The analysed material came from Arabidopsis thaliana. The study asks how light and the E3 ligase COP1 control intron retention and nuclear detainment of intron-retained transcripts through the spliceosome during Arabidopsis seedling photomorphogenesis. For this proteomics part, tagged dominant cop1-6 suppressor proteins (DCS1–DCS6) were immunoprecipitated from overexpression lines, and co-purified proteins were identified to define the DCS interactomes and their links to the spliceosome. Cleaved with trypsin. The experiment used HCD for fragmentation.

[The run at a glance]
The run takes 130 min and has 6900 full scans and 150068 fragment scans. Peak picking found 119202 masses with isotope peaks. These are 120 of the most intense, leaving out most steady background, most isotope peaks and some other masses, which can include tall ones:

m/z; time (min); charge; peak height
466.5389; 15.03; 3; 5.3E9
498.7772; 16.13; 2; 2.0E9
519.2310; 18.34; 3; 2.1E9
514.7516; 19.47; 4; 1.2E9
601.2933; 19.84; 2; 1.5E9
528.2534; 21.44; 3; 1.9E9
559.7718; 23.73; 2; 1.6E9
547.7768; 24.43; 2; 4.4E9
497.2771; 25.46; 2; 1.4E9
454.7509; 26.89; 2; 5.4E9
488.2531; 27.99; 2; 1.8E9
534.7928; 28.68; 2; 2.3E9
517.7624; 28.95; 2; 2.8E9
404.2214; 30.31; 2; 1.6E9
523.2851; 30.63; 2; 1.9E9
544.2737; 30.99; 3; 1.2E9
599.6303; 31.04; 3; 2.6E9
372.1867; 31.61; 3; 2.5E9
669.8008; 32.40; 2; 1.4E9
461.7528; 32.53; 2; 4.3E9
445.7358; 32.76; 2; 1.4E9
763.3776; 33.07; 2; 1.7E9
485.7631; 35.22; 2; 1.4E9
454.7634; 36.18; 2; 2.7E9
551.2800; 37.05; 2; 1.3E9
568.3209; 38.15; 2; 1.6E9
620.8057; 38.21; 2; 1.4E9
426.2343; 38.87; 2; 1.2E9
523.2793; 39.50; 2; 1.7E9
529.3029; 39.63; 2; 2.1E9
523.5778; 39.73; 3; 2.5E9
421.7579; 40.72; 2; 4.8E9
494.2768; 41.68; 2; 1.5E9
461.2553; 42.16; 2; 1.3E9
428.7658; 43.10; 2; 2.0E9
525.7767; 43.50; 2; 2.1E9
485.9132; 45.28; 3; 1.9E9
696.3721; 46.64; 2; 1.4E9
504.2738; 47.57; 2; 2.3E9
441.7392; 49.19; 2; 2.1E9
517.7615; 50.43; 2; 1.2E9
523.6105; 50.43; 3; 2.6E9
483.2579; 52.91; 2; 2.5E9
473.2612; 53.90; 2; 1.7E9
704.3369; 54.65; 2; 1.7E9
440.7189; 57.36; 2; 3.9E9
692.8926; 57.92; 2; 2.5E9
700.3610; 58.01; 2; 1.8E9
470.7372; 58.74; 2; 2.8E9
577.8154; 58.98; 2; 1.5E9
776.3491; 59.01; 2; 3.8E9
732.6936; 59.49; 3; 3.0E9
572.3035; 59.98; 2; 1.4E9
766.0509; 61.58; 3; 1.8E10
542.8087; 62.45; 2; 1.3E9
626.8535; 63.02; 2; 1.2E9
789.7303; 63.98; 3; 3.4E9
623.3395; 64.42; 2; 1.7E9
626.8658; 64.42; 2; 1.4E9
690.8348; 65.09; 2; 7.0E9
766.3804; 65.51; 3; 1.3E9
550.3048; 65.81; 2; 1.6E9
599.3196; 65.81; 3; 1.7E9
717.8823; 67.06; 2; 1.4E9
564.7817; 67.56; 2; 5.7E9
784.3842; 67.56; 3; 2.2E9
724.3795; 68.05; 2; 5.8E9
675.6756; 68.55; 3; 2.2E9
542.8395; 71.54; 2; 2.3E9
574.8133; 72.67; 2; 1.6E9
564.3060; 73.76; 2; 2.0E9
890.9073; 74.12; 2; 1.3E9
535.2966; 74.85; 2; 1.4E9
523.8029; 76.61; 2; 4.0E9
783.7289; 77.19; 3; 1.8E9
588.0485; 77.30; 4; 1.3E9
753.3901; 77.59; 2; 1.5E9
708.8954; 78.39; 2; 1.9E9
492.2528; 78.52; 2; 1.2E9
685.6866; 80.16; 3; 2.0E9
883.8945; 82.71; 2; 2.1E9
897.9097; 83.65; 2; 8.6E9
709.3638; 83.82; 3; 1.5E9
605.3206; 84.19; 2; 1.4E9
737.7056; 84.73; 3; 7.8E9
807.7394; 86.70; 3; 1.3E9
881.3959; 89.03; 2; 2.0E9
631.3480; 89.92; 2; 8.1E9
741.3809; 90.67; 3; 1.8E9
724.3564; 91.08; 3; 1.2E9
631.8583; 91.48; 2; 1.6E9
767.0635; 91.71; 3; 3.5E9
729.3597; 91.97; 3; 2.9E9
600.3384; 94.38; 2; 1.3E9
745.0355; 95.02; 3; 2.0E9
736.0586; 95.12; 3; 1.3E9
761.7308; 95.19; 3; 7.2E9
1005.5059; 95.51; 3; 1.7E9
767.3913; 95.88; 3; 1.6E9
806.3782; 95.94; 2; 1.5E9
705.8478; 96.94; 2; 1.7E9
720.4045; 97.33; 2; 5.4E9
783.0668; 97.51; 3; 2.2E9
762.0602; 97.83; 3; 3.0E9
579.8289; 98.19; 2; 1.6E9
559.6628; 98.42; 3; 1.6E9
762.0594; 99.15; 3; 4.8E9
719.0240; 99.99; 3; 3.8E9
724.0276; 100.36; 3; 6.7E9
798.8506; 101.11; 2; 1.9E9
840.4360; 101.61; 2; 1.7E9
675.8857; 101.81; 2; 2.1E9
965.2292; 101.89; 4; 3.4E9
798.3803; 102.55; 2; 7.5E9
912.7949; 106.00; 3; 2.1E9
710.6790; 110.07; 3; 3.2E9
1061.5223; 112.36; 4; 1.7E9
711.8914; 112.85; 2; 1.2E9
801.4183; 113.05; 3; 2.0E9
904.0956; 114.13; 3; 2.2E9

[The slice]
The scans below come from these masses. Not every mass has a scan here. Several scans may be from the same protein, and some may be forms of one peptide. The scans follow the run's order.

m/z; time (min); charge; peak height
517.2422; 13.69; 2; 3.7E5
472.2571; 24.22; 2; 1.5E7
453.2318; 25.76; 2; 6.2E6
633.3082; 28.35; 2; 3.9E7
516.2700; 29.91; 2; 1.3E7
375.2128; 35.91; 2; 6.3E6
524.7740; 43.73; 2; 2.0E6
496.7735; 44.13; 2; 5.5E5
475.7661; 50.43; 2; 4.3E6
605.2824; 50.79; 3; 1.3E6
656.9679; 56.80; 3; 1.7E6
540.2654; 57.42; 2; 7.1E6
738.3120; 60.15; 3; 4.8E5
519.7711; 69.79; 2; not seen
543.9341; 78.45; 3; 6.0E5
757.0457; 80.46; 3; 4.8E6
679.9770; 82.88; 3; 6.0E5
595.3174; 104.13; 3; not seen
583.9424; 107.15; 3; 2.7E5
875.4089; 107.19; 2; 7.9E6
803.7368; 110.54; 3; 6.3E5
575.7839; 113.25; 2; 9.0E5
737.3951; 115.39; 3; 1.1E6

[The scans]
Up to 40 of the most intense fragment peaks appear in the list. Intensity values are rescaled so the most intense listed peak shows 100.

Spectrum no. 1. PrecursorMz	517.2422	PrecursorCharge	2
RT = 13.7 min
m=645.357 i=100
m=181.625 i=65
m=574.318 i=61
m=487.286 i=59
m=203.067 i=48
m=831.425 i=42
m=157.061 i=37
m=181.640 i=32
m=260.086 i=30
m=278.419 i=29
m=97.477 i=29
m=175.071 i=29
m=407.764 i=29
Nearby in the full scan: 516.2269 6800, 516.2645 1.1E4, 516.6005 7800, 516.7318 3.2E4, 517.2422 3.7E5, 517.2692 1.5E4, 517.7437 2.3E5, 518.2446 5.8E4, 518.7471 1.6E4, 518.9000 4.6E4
Leading candidate: SDGEASPAATK
Assignment confidence: very strong, 99%
Protein: NAD(P)H-quinone oxidoreductase subunit O, chloroplastic (ndhO, Q9S829)
Assigned peaks:
175.071 → a2
203.067 → b2
260.086 → b3
487.286 → y5
574.318 → y6
645.357 → y7
831.425 → y9

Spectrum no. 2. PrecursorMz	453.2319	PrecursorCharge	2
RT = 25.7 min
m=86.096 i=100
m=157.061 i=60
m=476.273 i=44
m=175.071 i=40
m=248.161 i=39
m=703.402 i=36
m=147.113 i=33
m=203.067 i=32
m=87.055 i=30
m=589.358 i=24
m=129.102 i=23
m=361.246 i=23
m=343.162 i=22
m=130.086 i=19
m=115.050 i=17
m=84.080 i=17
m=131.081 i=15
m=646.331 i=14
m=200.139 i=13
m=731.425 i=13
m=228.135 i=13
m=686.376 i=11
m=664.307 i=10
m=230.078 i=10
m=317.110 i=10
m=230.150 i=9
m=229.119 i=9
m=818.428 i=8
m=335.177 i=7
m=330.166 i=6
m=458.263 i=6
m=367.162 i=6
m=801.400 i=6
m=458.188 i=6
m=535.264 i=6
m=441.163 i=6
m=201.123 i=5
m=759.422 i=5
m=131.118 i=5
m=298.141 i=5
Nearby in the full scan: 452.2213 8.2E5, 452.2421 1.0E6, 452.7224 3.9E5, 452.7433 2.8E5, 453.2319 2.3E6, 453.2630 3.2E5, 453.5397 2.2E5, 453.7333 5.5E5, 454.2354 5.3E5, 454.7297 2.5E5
Leading candidate: SDNIDLTK
Assignment confidence: very strong, 99%
Protein: Heat shock 70 kDa protein 9, mitochondrial (HSP70-9, Q8GUM2)
Assigned peaks:
84.080 → imm(K-NH3)
86.096 → imm(L/I)
87.055 → imm(N)
129.102 → y1-H2O
130.086 → y1-NH3
147.113 → y1
175.071 → a2
200.139 → int. NI-CO
201.123 → int. ID-CO
203.067 → b2
228.135 → int. NI
229.119 → int. ID
230.078 → int. DN
230.150 → y2-H2O
248.161 → y2
317.110 → b3
330.166 → int. DLT
343.162 → int. DNI
361.246 → y3
458.188 → int. DNID
458.263 → y4-H2O
476.273 → y4
589.358 → y5
686.376 → y6-NH3
703.402 → y6
801.400 → y7-NH3
818.428 → y7

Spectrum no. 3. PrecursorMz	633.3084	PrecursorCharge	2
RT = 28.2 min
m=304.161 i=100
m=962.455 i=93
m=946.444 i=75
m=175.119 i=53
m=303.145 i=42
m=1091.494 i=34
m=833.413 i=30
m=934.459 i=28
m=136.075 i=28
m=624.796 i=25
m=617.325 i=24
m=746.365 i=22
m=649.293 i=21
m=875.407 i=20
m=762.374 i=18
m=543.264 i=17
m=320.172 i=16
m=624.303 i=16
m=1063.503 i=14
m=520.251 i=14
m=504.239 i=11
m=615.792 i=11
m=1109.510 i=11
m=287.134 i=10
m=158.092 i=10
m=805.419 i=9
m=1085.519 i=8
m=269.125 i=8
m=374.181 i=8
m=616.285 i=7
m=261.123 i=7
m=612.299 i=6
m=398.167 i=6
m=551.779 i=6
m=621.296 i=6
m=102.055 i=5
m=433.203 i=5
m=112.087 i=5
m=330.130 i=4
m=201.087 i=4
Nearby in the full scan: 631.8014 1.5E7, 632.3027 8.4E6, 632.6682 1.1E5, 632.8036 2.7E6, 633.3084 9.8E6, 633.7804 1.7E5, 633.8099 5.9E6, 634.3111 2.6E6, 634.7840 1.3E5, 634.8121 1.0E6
Leading candidate: RESFEAELER
Assignment confidence: moderate, 65%
Other possibilities: RESFEALEER - very weak, 35%
Protein: Uncharacterized protein (AXX17_At3g44550, A0A178V8C7), if the peptide is right
Assigned peaks for the leading candidate:
102.055 → imm(E)
112.087 → imm(R-NH3)
158.092 → y1-NH3
175.119 → y1
201.087 → int. EA
269.125 → b2-NH3
287.134 → y2-NH3
304.161 → y2
330.130 → int. EAE
520.251 → b4
617.325 → y5
621.296 → a5
624.303 → precursor-H2O++
624.796 → precursor-NH3++
649.293 → b5
746.365 → y6
934.459 → a8
962.455 → b8
1063.503 → a9
1091.494 → b9
1109.510 → y9

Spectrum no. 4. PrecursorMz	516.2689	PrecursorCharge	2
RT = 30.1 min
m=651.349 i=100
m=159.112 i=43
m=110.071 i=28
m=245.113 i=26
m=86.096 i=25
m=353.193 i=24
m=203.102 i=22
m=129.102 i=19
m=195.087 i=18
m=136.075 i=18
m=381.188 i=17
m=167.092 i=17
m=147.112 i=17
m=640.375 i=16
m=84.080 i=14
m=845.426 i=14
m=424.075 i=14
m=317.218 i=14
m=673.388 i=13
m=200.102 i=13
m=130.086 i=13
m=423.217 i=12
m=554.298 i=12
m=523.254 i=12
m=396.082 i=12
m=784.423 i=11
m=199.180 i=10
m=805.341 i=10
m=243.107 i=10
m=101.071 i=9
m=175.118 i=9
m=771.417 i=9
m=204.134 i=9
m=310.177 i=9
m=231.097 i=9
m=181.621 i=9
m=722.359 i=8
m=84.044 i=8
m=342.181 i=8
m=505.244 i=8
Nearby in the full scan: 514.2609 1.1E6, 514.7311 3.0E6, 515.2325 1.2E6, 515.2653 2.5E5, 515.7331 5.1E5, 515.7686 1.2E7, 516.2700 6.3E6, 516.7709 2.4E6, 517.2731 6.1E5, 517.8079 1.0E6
Leading candidate: SVGHPPFYK
Assignment confidence: very strong, 99%
Protein: NAD(P)H-quinone oxidoreductase subunit O, chloroplastic (ndhO, Q9S829)
Assigned peaks:
84.080 → imm(K-NH3)
110.071 → imm(H)
129.102 → y1-H2O
130.086 → y1-NH3
136.075 → imm(Y)
147.112 → y1
159.112 → a2
167.092 → int. GH-CO
195.087 → int. GH
310.177 → y2
342.181 → int. PPF
353.193 → a4
381.188 → b4
423.217 → y7++
505.244 → int. PPFY
554.298 → y4
651.349 → y5
722.359 → b7
845.426 → y7

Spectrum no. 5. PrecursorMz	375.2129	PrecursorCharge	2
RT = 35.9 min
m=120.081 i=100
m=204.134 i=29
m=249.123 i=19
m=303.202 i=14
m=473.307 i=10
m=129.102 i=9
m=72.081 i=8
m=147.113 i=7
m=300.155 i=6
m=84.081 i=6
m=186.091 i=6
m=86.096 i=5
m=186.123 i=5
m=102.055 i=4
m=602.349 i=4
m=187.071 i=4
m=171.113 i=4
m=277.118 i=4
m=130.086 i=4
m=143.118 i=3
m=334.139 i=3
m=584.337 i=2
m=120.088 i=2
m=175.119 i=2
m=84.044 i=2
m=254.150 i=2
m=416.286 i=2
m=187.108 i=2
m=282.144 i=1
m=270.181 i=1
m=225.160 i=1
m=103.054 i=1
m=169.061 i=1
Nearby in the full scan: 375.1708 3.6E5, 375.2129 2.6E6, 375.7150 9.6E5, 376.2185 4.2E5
Leading candidate: FEGLVGK
Assignment confidence: very strong, 99%
Protein: Heat shock 70 kDa protein 9, mitochondrial (HSP70-9, Q8GUM2)
Assigned peaks:
72.081 → imm(V)
84.044 → imm(E-H2O)
84.081 → imm(K-NH3)
86.096 → imm(L/I)
102.055 → imm(E)
120.081 → imm(F)
129.102 → y1-H2O
130.086 → y1-NH3
143.118 → int. GL-CO
147.113 → y1
169.061 → int. EG-H2O
171.113 → int. GL
186.123 → y2-H2O
187.071 → int. EG
187.108 → y2-NH3
204.134 → y2
249.123 → a2
270.181 → int. GLV
277.118 → b2
282.144 → int. EGL-H2O
300.155 → int. EGL
303.202 → y3
334.139 → b3
416.286 → y4
473.307 → y5
584.337 → y6-H2O
602.349 → y6

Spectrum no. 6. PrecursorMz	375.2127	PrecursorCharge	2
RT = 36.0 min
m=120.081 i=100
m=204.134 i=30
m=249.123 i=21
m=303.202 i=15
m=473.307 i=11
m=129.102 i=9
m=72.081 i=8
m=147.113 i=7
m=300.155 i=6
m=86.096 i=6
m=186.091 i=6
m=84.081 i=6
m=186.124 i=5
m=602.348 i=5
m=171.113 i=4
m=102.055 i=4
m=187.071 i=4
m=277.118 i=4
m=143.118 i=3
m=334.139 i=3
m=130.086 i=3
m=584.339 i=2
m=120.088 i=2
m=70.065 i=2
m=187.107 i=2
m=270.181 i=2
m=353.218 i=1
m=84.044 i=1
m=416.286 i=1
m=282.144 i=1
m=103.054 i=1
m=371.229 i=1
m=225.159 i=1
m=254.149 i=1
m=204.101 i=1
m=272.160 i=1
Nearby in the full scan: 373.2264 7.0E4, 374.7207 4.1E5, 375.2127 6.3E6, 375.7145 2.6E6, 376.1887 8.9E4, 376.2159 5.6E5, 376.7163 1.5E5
The same precursor as scan 5 and at about the same time. Recurring here: that scan's b2, b3, y1, y2, y3, y4, y5 and y6.
Leading candidate: FEGLVGK
Assignment confidence: very strong, 99%
Protein: Heat shock 70 kDa protein 9, mitochondrial (HSP70-9, Q8GUM2)
Assigned peaks:
72.081 → imm(V)
84.044 → imm(E-H2O)
84.081 → imm(K-NH3)
86.096 → imm(L/I)
102.055 → imm(E)
120.081 → imm(F)
129.102 → y1-H2O
130.086 → y1-NH3
143.118 → int. GL-CO
147.113 → y1
171.113 → int. GL
186.124 → y2-H2O
187.071 → int. EG
187.107 → y2-NH3
204.134 → y2
249.123 → a2
270.181 → int. GLV
277.118 → b2
282.144 → int. EGL-H2O
300.155 → int. EGL
303.202 → y3
334.139 → b3
416.286 → y4
473.307 → y5
584.339 → y6-H2O
602.348 → y6

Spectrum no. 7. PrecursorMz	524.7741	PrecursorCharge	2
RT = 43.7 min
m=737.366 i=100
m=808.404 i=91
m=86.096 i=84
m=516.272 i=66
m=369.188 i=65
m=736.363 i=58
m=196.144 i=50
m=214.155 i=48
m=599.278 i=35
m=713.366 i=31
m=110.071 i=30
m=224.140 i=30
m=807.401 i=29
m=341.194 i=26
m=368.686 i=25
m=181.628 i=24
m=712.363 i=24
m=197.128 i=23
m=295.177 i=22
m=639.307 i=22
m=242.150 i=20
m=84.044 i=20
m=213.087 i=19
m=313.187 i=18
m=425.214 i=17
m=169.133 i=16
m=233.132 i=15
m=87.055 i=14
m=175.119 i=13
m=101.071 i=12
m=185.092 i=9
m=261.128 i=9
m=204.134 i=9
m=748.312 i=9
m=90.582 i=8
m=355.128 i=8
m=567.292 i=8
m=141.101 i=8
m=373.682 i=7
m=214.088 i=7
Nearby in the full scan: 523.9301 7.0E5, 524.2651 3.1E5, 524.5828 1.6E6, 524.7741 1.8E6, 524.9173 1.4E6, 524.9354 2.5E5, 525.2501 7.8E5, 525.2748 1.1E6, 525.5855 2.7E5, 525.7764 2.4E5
Leading candidate: QLAPDVSYR
Assignment confidence: very strong, 99%
Protein: AT-rich interactive domain-containing protein 4 (ARID4, Q6NQ79)
Assigned peaks:
84.044 → imm(Q-NH3)
86.096 → imm(L/I)
101.071 → a1
175.119 → y1
214.155 → a2
224.140 → b2-H2O
242.150 → b2
295.177 → b3-H2O
313.187 → b3
368.686 → y6++
425.214 → y3
639.307 → y5
736.363 → y6
807.401 → y7

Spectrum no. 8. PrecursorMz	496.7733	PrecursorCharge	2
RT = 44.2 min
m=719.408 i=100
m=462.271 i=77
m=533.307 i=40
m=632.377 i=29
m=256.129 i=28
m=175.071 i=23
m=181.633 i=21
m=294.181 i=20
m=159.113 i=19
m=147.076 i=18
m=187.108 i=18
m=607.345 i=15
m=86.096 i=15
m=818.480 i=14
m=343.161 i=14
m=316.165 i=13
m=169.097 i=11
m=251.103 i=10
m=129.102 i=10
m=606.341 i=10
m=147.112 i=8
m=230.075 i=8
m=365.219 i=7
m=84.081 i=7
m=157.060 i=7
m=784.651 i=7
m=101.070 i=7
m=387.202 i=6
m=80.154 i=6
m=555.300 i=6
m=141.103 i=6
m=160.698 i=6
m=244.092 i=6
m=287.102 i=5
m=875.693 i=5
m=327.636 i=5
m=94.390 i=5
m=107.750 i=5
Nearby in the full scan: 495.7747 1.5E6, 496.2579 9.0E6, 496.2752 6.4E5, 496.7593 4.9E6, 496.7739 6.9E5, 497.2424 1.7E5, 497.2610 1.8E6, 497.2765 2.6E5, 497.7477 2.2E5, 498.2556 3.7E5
Leading candidate: SSVSVAPAFK
Assignment confidence: very strong, 99%
Protein: At1g06730/F4H5_22 (At1g06730, Q9ASV2)
Assigned peaks:
84.081 → imm(K-NH3)
129.102 → y1-H2O
141.103 → int. AP-CO
147.076 → a2
147.112 → y1
157.060 → b2-H2O
159.113 → int. SV-CO
169.097 → int. AP
175.071 → b2
187.108 → int. SV
256.129 → b3-H2O
294.181 → y2
316.165 → int. PAF
343.161 → b4-H2O
365.219 → y3
387.202 → int. APAF
462.271 → y4
533.307 → y5
632.377 → y6
719.408 → y7
818.480 → y8

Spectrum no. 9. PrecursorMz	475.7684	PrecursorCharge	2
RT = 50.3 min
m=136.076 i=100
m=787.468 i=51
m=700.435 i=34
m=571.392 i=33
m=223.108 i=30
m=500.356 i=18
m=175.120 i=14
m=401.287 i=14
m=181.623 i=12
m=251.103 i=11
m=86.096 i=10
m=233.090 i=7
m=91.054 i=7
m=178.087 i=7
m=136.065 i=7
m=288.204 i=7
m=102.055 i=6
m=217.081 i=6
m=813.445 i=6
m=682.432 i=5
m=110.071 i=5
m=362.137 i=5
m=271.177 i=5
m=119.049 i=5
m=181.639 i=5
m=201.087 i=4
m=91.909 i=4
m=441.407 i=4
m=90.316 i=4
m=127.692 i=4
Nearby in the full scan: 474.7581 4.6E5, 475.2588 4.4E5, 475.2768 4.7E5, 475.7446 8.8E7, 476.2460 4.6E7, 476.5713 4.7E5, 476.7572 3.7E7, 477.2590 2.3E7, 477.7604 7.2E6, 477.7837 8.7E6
Leading candidate: YSEAVLLR
Assignment confidence: very strong, 99%
Protein: hypothetical protein (AT9943_LOCUS19843, A0A7G2FGH9)
Assigned peaks:
86.096 → imm(L/I)
102.055 → imm(E)
136.076 → imm(Y)
175.120 → y1
201.087 → int. EA
217.081 → int. SE
223.108 → a2
233.090 → b2-H2O
251.103 → b2
271.177 → y2-NH3
288.204 → y2
362.137 → b3-H2O
401.287 → y3
500.356 → y4
571.392 → y5
682.432 → y6-H2O
700.435 → y6
787.468 → y7

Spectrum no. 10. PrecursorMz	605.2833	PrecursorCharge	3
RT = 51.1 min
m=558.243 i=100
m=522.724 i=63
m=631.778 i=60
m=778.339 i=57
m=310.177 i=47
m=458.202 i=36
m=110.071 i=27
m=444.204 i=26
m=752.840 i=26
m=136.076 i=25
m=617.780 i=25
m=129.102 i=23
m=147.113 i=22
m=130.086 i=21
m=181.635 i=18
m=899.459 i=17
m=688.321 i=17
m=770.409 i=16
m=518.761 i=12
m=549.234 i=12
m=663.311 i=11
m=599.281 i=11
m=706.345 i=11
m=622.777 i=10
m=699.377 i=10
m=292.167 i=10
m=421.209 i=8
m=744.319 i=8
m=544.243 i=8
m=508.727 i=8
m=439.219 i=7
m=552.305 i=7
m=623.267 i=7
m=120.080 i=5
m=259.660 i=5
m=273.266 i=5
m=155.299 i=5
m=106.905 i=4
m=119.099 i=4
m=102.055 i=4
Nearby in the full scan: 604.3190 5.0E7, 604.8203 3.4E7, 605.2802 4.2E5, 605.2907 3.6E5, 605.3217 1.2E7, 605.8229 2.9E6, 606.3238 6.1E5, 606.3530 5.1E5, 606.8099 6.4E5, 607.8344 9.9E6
Leading candidate: RFETEDHEAFIEYK
Assignment confidence: very strong, 99%
Protein: Acetyltransferase At1g77540 (At1g77540, Q9CAQ2)
Assigned peaks:
102.055 → imm(E)
110.071 → imm(H)
120.080 → imm(F)
129.102 → y1-H2O
130.086 → y1-NH3
136.076 → imm(Y)
147.113 → y1
292.167 → y2-H2O
310.177 → y2
421.209 → y3-H2O
439.219 → y3
458.202 → b7++
518.761 → y8++
522.724 → b8++
549.234 → b9-H2O++
552.305 → y4
558.243 → b9++
599.281 → precursor-H2O+++
622.777 → b10-H2O++
623.267 → b10-NH3++
631.778 → b10++
663.311 → b5
688.321 → b11++
699.377 → y5
752.840 → b12++
770.409 → y6
778.339 → b6
899.459 → y7

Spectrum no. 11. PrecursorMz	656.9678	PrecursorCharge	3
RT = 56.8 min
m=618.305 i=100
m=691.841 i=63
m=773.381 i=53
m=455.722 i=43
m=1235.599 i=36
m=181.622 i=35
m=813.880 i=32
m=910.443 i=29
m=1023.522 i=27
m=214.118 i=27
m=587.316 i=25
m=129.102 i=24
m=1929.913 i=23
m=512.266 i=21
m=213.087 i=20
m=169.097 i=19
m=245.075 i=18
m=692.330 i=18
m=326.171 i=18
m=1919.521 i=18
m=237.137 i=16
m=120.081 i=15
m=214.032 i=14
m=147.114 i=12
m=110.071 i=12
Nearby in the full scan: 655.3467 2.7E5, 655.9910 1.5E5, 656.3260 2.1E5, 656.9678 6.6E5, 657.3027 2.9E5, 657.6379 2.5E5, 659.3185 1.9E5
Leading candidate: VNEDEFPDLHDAPASNAK
Assignment confidence: very strong, 99%
Protein: Double-stranded RNA-binding protein 4 (DBR4, Q8H1D4)
Assigned peaks:
110.071 → imm(H)
120.081 → imm(F)
129.102 → y1-H2O
147.114 → y1
169.097 → int. AP
213.087 → int. PD
214.118 → b2
245.075 → int. ED
326.171 → int. PDL
455.722 → y9++
512.266 → y10++
587.316 → y6
618.305 → y12++
691.841 → y13++
773.381 → y8
813.880 → y15++
910.443 → y9
1023.522 → y10
1235.599 → y12

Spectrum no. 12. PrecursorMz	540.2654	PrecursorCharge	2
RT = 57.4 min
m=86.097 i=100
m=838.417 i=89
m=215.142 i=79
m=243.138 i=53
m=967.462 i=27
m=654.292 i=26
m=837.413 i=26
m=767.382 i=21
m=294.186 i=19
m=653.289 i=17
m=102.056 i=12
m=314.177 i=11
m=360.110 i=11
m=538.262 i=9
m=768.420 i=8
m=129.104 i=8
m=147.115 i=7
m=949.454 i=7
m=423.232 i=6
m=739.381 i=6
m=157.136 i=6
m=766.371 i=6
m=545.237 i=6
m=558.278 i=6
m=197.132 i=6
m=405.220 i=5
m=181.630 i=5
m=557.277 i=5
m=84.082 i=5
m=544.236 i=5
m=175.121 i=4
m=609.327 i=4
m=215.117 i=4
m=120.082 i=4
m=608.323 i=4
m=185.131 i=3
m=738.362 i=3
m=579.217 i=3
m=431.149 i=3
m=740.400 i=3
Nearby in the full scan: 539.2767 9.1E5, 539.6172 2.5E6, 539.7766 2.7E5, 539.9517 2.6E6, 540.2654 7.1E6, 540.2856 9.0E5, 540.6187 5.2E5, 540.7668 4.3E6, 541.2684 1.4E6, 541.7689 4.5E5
Leading candidate: LEAIDDEFK
Assignment confidence: very strong, 99%
Protein: Succinate dehydrogenase [ubiquinone] iron-sulfur subunit 1, mitochondrial (SDH2-1, Q8LBZ7) (or a close relative)
Assigned peaks:
84.082 → imm(K-NH3)
86.097 → imm(L/I)
102.056 → imm(E)
120.082 → imm(F)
129.104 → y1-H2O
147.115 → y1
157.136 → int. AI-CO
185.131 → int. AI
215.142 → a2
243.138 → b2
294.186 → y2
314.177 → b3
360.110 → int. DDE
405.220 → y3-H2O
423.232 → y3
538.262 → y4
653.289 → y5
766.371 → y6
837.413 → y7

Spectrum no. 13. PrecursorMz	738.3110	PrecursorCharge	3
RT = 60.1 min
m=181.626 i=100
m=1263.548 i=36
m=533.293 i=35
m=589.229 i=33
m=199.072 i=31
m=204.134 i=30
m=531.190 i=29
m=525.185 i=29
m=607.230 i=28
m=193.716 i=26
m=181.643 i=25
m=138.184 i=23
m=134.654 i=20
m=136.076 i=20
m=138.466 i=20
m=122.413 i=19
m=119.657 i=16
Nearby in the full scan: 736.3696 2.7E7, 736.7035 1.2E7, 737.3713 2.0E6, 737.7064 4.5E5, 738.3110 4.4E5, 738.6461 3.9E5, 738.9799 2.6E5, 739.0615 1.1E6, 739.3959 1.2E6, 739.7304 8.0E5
Leading candidate: QDFSESQQEENDGWETVGK
Assignment confidence: weak, 60%
Protein: Putative serine protease-like protein (Q8RWB6), if the peptide is right
Assigned peaks:
204.134 → y2
533.293 → y5
589.229 → b5-H2O
607.230 → b5
1263.548 → y11

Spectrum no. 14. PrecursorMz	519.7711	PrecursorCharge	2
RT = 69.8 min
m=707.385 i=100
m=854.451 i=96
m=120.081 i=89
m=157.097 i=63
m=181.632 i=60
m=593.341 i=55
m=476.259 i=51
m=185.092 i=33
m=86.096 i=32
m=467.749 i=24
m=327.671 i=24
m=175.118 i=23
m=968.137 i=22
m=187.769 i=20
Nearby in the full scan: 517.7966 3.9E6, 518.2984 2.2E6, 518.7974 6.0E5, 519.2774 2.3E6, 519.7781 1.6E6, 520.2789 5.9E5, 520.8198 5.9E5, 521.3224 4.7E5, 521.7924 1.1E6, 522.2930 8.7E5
Leading candidate: SPFNGTLFR
Assignment confidence: strong, 95%
Protein: hypothetical protein (AT9943_LOCUS19843, A0A7G2FGH9)
Assigned peaks:
86.096 → imm(L/I)
120.081 → imm(F)
157.097 → a2
175.118 → y1
185.092 → b2
467.749 → y8-NH3++
476.259 → y8++
593.341 → y5
707.385 → y6
854.451 → y7

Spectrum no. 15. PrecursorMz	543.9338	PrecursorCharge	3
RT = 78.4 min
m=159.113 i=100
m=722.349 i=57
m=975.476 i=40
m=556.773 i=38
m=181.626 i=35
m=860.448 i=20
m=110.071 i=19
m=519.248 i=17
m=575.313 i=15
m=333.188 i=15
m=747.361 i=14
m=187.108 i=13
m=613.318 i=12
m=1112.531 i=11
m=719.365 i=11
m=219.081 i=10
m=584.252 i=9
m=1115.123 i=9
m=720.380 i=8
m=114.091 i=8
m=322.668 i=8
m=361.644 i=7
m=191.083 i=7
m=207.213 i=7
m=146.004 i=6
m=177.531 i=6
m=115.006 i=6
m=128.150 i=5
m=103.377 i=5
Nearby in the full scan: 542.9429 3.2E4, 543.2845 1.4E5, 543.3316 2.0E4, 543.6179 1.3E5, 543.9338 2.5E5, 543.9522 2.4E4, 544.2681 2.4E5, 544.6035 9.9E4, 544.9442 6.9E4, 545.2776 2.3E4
Leading candidate: SVSMLHDLGDLEASR
Assignment confidence: very strong, 99%
Protein: hypothetical protein (AT9943_LOCUS19843, A0A7G2FGH9)
Assigned peaks:
110.071 → imm(H)
159.113 → a2
187.108 → b2
191.083 → int. SM-CO
219.081 → int. SM
333.188 → y3
519.248 → b10-H2O++
556.773 → y10++
575.313 → y5
613.318 → y11++
722.349 → y13++
747.361 → y7
860.448 → y8
975.476 → y9
1112.531 → y10

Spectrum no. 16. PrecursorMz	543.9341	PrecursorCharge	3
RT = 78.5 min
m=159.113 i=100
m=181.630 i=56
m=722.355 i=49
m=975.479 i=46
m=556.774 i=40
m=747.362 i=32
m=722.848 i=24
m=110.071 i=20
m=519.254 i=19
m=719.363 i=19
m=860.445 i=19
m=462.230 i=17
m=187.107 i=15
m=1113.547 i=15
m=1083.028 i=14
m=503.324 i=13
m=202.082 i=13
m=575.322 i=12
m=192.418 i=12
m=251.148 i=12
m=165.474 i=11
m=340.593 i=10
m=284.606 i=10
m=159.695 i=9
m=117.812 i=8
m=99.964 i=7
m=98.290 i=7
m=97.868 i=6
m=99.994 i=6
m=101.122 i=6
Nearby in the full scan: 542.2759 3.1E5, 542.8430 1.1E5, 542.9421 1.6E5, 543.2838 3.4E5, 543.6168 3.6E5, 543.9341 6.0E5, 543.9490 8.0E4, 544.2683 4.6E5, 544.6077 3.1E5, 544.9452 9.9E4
Same precursor as scan 15 and at about the same time. The peaks in common include that scan's b2, y5, y7, y8, y9, y10++ and y13++.
Leading candidate: SVSMLHDLGDLEASR
Assignment confidence: very strong, 99%
Protein: hypothetical protein (AT9943_LOCUS19843, A0A7G2FGH9)
Assigned peaks:
110.071 → imm(H)
159.113 → a2
187.107 → b2
462.230 → y4
556.774 → y10++
575.322 → y5
722.355 → y13++
747.362 → y7
860.445 → y8
975.479 → y9

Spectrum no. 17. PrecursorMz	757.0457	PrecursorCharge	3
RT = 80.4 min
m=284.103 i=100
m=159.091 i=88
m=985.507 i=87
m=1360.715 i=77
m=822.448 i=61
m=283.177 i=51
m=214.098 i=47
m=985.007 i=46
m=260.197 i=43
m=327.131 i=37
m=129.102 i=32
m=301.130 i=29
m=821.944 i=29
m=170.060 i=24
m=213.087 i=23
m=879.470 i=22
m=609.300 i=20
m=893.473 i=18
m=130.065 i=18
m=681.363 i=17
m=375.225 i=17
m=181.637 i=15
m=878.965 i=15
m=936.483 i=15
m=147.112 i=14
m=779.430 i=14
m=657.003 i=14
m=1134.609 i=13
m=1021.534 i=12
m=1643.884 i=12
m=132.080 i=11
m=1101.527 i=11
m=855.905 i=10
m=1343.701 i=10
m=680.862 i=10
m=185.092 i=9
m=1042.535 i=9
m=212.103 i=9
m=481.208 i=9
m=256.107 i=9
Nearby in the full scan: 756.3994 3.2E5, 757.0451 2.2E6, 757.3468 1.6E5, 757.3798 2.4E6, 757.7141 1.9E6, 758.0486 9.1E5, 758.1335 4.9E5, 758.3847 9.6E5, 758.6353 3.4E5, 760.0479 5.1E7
Leading candidate: WNPDNPGKPELQNYQIDLK
Assignment confidence: very strong, 99%
Protein: Succinate dehydrogenase [ubiquinone] iron-sulfur subunit 1, mitochondrial (SDH2-1, Q8LBZ7)
Assigned peaks:
129.102 → y1-H2O
147.112 → y1
159.091 → imm(W)
185.092 → int. PD-CO
212.103 → int. NP
213.087 → int. PD
260.197 → y2
283.177 → int. PGK
284.103 → b2-NH3
301.130 → b2
327.131 → int. NPD
375.225 → y3
481.208 → int. PDNPG
609.300 → int. PDNPGK
657.003 → y17+++
680.862 → y11++
779.430 → y6
821.944 → y14++
878.965 → y15++
879.470 → y15++ M+1
893.473 → y7
936.483 → y16++
985.007 → y17++
985.507 → y17++ M+1
1021.534 → y8
1134.609 → y9
1360.715 → y11

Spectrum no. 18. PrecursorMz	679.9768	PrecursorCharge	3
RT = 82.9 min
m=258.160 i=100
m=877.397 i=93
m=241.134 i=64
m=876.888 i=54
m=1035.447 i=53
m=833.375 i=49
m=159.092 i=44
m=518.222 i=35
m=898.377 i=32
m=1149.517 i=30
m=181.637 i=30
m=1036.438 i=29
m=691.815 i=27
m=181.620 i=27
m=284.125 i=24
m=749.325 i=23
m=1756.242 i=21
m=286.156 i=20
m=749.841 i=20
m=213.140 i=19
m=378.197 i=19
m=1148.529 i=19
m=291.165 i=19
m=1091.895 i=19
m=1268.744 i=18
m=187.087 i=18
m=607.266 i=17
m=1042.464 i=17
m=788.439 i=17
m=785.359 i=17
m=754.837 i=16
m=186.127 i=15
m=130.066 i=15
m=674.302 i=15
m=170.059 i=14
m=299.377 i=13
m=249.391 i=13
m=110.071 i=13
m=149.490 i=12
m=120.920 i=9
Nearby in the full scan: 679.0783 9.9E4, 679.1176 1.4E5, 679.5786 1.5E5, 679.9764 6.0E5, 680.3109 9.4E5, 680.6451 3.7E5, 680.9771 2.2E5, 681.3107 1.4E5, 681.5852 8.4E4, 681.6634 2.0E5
Leading candidate: WVSPADAYLHDEEFSGSK
Assignment confidence: very strong, 99%
Protein: hypothetical protein (AT9943_LOCUS19843, A0A7G2FGH9)
Assigned peaks:
110.071 → imm(H)
159.092 → imm(W)
258.160 → a2
284.125 → int. PAD
286.156 → b2
291.165 → y3
378.197 → y4
518.222 → y9++
674.302 → precursor-NH3+++
691.815 → y12++
749.325 → y13++
833.375 → y15++
876.888 → y16++
877.397 → y16++ M+1
898.377 → y8
1035.447 → y9
1148.529 → y10

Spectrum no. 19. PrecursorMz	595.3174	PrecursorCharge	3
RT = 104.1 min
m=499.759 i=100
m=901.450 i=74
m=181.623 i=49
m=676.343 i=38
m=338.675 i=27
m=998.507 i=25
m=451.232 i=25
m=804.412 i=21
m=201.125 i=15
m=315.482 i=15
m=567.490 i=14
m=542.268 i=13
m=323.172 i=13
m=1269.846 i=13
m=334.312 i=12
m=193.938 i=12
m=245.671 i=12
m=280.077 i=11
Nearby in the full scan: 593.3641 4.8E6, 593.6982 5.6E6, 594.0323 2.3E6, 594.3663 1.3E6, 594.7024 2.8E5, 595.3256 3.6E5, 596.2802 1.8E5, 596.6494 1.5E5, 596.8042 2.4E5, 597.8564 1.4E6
Leading candidate: EVLLSMLPPGAPEQFR
Assignment confidence: strong, 90%
Protein: Beta-carotene isomerase D27-like C-terminal domain-containing protein (C24_LOCUS5358, A0A5S9WS17)
Assigned peaks:
201.125 → a2
323.172 → int. PPGA
338.675 → y5++
451.232 → y8++
499.759 → y9++
676.343 → y5
901.450 → y8
998.507 → y9

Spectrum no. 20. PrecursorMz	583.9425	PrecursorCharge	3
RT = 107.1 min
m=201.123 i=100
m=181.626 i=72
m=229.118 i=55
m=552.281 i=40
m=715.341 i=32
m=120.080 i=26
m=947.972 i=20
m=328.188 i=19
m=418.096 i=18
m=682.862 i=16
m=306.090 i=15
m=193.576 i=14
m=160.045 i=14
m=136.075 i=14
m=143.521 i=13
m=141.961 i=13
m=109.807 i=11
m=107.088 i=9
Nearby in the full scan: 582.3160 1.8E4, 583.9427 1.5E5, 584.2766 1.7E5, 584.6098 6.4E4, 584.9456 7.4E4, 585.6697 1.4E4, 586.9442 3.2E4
Leading candidate: DLVVDMTNFYNQYK
Assignment confidence: strong, 90%
Protein: Succinate dehydrogenase [ubiquinone] iron-sulfur subunit 1, mitochondrial (SDH2-1, Q8LBZ7) (or a close relative)
Assigned peaks:
120.080 → imm(F)
136.075 → imm(Y)
201.123 → a2
229.118 → b2
328.188 → b3
552.281 → y4
715.341 → y5

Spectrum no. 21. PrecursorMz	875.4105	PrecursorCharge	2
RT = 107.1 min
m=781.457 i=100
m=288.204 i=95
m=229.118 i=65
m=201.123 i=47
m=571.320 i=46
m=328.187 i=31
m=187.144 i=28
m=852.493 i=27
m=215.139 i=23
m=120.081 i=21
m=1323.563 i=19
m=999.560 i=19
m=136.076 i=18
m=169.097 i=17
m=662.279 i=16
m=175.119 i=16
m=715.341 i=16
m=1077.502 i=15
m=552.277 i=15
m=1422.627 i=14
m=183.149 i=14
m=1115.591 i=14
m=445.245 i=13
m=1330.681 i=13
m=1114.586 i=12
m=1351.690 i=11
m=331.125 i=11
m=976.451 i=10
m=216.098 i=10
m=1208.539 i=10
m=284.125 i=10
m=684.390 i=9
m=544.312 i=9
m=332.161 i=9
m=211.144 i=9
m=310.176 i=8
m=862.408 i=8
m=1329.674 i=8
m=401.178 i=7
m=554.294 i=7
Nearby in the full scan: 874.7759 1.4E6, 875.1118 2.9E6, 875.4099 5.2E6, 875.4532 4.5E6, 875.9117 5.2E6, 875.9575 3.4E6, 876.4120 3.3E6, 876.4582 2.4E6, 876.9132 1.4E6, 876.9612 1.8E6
Same neutral mass as scan 20, at another charge and at about the same time. Recurring here: scan 20's b2, b3, y4 and y5.
Leading candidate: DLVVDMTNFYNQYK
Assignment confidence: very strong, 99%
Protein: Succinate dehydrogenase [ubiquinone] iron-sulfur subunit 1, mitochondrial (SDH2-1, Q8LBZ7) (or a close relative)
Assigned peaks:
120.081 → imm(F)
136.076 → imm(Y)
201.123 → a2
229.118 → b2
310.176 → y2
328.187 → b3
552.277 → y4
662.279 → y10++
715.341 → y5
862.408 → y6
976.451 → y7
1077.502 → y8
1208.539 → y9
1323.563 → y10
1422.627 → y11

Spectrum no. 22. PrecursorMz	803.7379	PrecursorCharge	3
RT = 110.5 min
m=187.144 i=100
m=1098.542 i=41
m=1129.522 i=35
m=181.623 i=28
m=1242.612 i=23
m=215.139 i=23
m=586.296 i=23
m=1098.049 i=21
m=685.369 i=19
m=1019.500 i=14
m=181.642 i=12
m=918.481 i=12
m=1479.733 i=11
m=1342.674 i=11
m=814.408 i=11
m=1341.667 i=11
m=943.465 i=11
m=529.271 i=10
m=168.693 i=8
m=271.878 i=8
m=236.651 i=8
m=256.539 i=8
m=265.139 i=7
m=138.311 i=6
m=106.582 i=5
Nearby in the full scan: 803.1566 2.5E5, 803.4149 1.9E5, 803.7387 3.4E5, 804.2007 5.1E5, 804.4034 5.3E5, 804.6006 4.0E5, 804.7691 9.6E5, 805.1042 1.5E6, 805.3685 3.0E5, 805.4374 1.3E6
Leading candidate: TLGTSN(+0.98)GSLVHVIWEEVGPDAAR
Assignment confidence: strong, 90%
Protein: DNA-directed RNA polymerase II subunit RPB1 (NRPB1, P18616)
Assigned peaks:
187.144 → a2
215.139 → b2
265.139 → y5++
529.271 → y5
586.296 → y6
685.369 → y7
814.408 → y8
943.465 → y9
1098.049 → y21++
1098.542 → y21++ M+1
1129.522 → y10
1242.612 → y11
1341.667 → y12
1342.674 → y12 M+1

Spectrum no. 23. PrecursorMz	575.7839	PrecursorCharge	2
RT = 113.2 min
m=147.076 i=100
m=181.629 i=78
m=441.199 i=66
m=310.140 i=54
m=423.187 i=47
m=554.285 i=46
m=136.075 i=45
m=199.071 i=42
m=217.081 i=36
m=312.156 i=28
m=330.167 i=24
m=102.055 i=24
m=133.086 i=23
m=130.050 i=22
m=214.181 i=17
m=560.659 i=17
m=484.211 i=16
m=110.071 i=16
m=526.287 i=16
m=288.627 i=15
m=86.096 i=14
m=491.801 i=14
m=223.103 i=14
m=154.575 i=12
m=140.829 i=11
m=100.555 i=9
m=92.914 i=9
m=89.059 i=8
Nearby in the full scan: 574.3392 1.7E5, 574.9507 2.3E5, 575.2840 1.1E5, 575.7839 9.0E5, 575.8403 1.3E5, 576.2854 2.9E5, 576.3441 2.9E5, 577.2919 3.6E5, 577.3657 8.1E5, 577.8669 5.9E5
Leading candidate: no confident match

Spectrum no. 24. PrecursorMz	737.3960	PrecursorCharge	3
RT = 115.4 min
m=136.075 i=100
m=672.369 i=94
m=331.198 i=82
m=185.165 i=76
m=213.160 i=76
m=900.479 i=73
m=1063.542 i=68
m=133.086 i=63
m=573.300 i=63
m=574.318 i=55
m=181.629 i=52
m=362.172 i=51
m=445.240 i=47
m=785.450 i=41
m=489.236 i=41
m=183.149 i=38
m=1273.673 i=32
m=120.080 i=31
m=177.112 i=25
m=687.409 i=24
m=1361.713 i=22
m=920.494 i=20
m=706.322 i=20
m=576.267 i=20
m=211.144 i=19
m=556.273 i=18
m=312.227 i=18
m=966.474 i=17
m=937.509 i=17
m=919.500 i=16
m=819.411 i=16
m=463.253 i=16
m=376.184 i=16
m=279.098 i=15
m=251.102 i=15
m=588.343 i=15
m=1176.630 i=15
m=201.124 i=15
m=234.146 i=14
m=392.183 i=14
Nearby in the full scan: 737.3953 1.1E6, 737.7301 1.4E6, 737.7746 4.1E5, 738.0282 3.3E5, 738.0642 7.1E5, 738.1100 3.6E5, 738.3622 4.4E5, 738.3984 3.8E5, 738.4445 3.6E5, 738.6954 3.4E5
Leading candidate: IVVFDIYSPLYDLVQNPSK
Assignment confidence: very strong, 99%
Protein: GDSL esterase/lipase APG (APG, Q9LU14)
Assigned peaks:
120.080 → imm(F)
136.075 → imm(Y)
183.149 → int. PL-CO
185.165 → a2
211.144 → int. PL
213.160 → b2
234.146 → y2
251.102 → int. YS
279.098 → int. YD
312.227 → b3
331.198 → y3
362.172 → int. VFD
376.184 → int. FDI
392.183 → int. DIY
445.240 → y4
489.236 → int. PLYD
556.273 → y5-NH3
573.300 → y5
574.318 → b5
672.369 → y6
687.409 → b6
785.450 → y7
900.479 → y8
919.500 → b8-H2O
937.509 → b8
1063.542 → y9
1176.630 → y10
1273.673 → y11

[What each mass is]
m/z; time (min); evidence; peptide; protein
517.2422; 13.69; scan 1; SDGEASPAATK; ndhO
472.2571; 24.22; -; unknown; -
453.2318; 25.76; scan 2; SDNIDLTK; HSP70-9
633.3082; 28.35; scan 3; RESFEAELER (uncertain); Uncharacterized protein (A0A178V8C7), if the peptide is right
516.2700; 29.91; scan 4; SVGHPPFYK; ndhO
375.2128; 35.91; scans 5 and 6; FEGLVGK; HSP70-9
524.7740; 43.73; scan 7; QLAPDVSYR; ARID4
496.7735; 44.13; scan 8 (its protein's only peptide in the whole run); SSVSVAPAFK; At1g06730/F4H5_22 (Q9ASV2) (rests on one peptide)
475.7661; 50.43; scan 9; YSEAVLLR; hypothetical protein (A0A7G2FGH9)
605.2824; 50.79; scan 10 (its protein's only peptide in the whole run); RFETEDHEAFIEYK; At1g77540 (rests on one peptide)
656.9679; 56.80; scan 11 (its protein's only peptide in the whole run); VNEDEFPDLHDAPASNAK; DBR4 (rests on one peptide)
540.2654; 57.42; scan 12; LEAIDDEFK; SDH2-1 (or a close relative)
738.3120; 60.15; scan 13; QDFSESQQEENDGWETVGK (uncertain); Putative serine protease-like protein (Q8RWB6), if the peptide is right
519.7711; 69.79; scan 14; SPFNGTLFR; hypothetical protein (A0A7G2FGH9)
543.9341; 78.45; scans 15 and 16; SVSMLHDLGDLEASR; hypothetical protein (A0A7G2FGH9)
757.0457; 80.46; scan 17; WNPDNPGKPELQNYQIDLK; SDH2-1
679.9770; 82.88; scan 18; WVSPADAYLHDEEFSGSK; hypothetical protein (A0A7G2FGH9)
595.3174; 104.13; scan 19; EVLLSMLPPGAPEQFR; Beta-carotene isomerase D27-like C-terminal domain-containing protein (A0A5S9WS17)
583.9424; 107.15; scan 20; DLVVDMTNFYNQYK; SDH2-1 (or a close relative)
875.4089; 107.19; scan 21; DLVVDMTNFYNQYK; SDH2-1 (or a close relative)
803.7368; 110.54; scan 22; TLGTSN(+0.98)GSLVHVIWEEVGPDAAR; NRPB1
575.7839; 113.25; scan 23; unknown; -
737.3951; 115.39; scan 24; IVVFDIYSPLYDLVQNPSK; APG

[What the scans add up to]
- Scans 1 and 4: 2 peptides of NAD(P)H-quinone oxidoreductase subunit O, chloroplastic (ndhO, Q9S829). These scans cover residues 52-62 and 96-104 of its 158 residues.
- Scans 2, 5 and 6: 2 peptides of Heat shock 70 kDa protein 9, mitochondrial (HSP70-9, Q8GUM2). These scans cover residues 291-298 and 349-355 of its 682 residues.
- Scans 9, 14, 15, 16 and 18: 4 peptides of hypothetical protein (AT9943_LOCUS19843, A0A7G2FGH9). These scans cover residues 206-214, 501-518, 2420-2434 and 4042-4049 of its 4732 residues.
- Scans 12, 17, 20 and 21: 3 peptides of Succinate dehydrogenase [ubiquinone] iron-sulfur subunit 1, mitochondrial (SDH2-1, Q8LBZ7). These scans cover residues 57-75, 146-159 and 239-247 of its 279 residues. 2 of the peptides could also come from a close relative.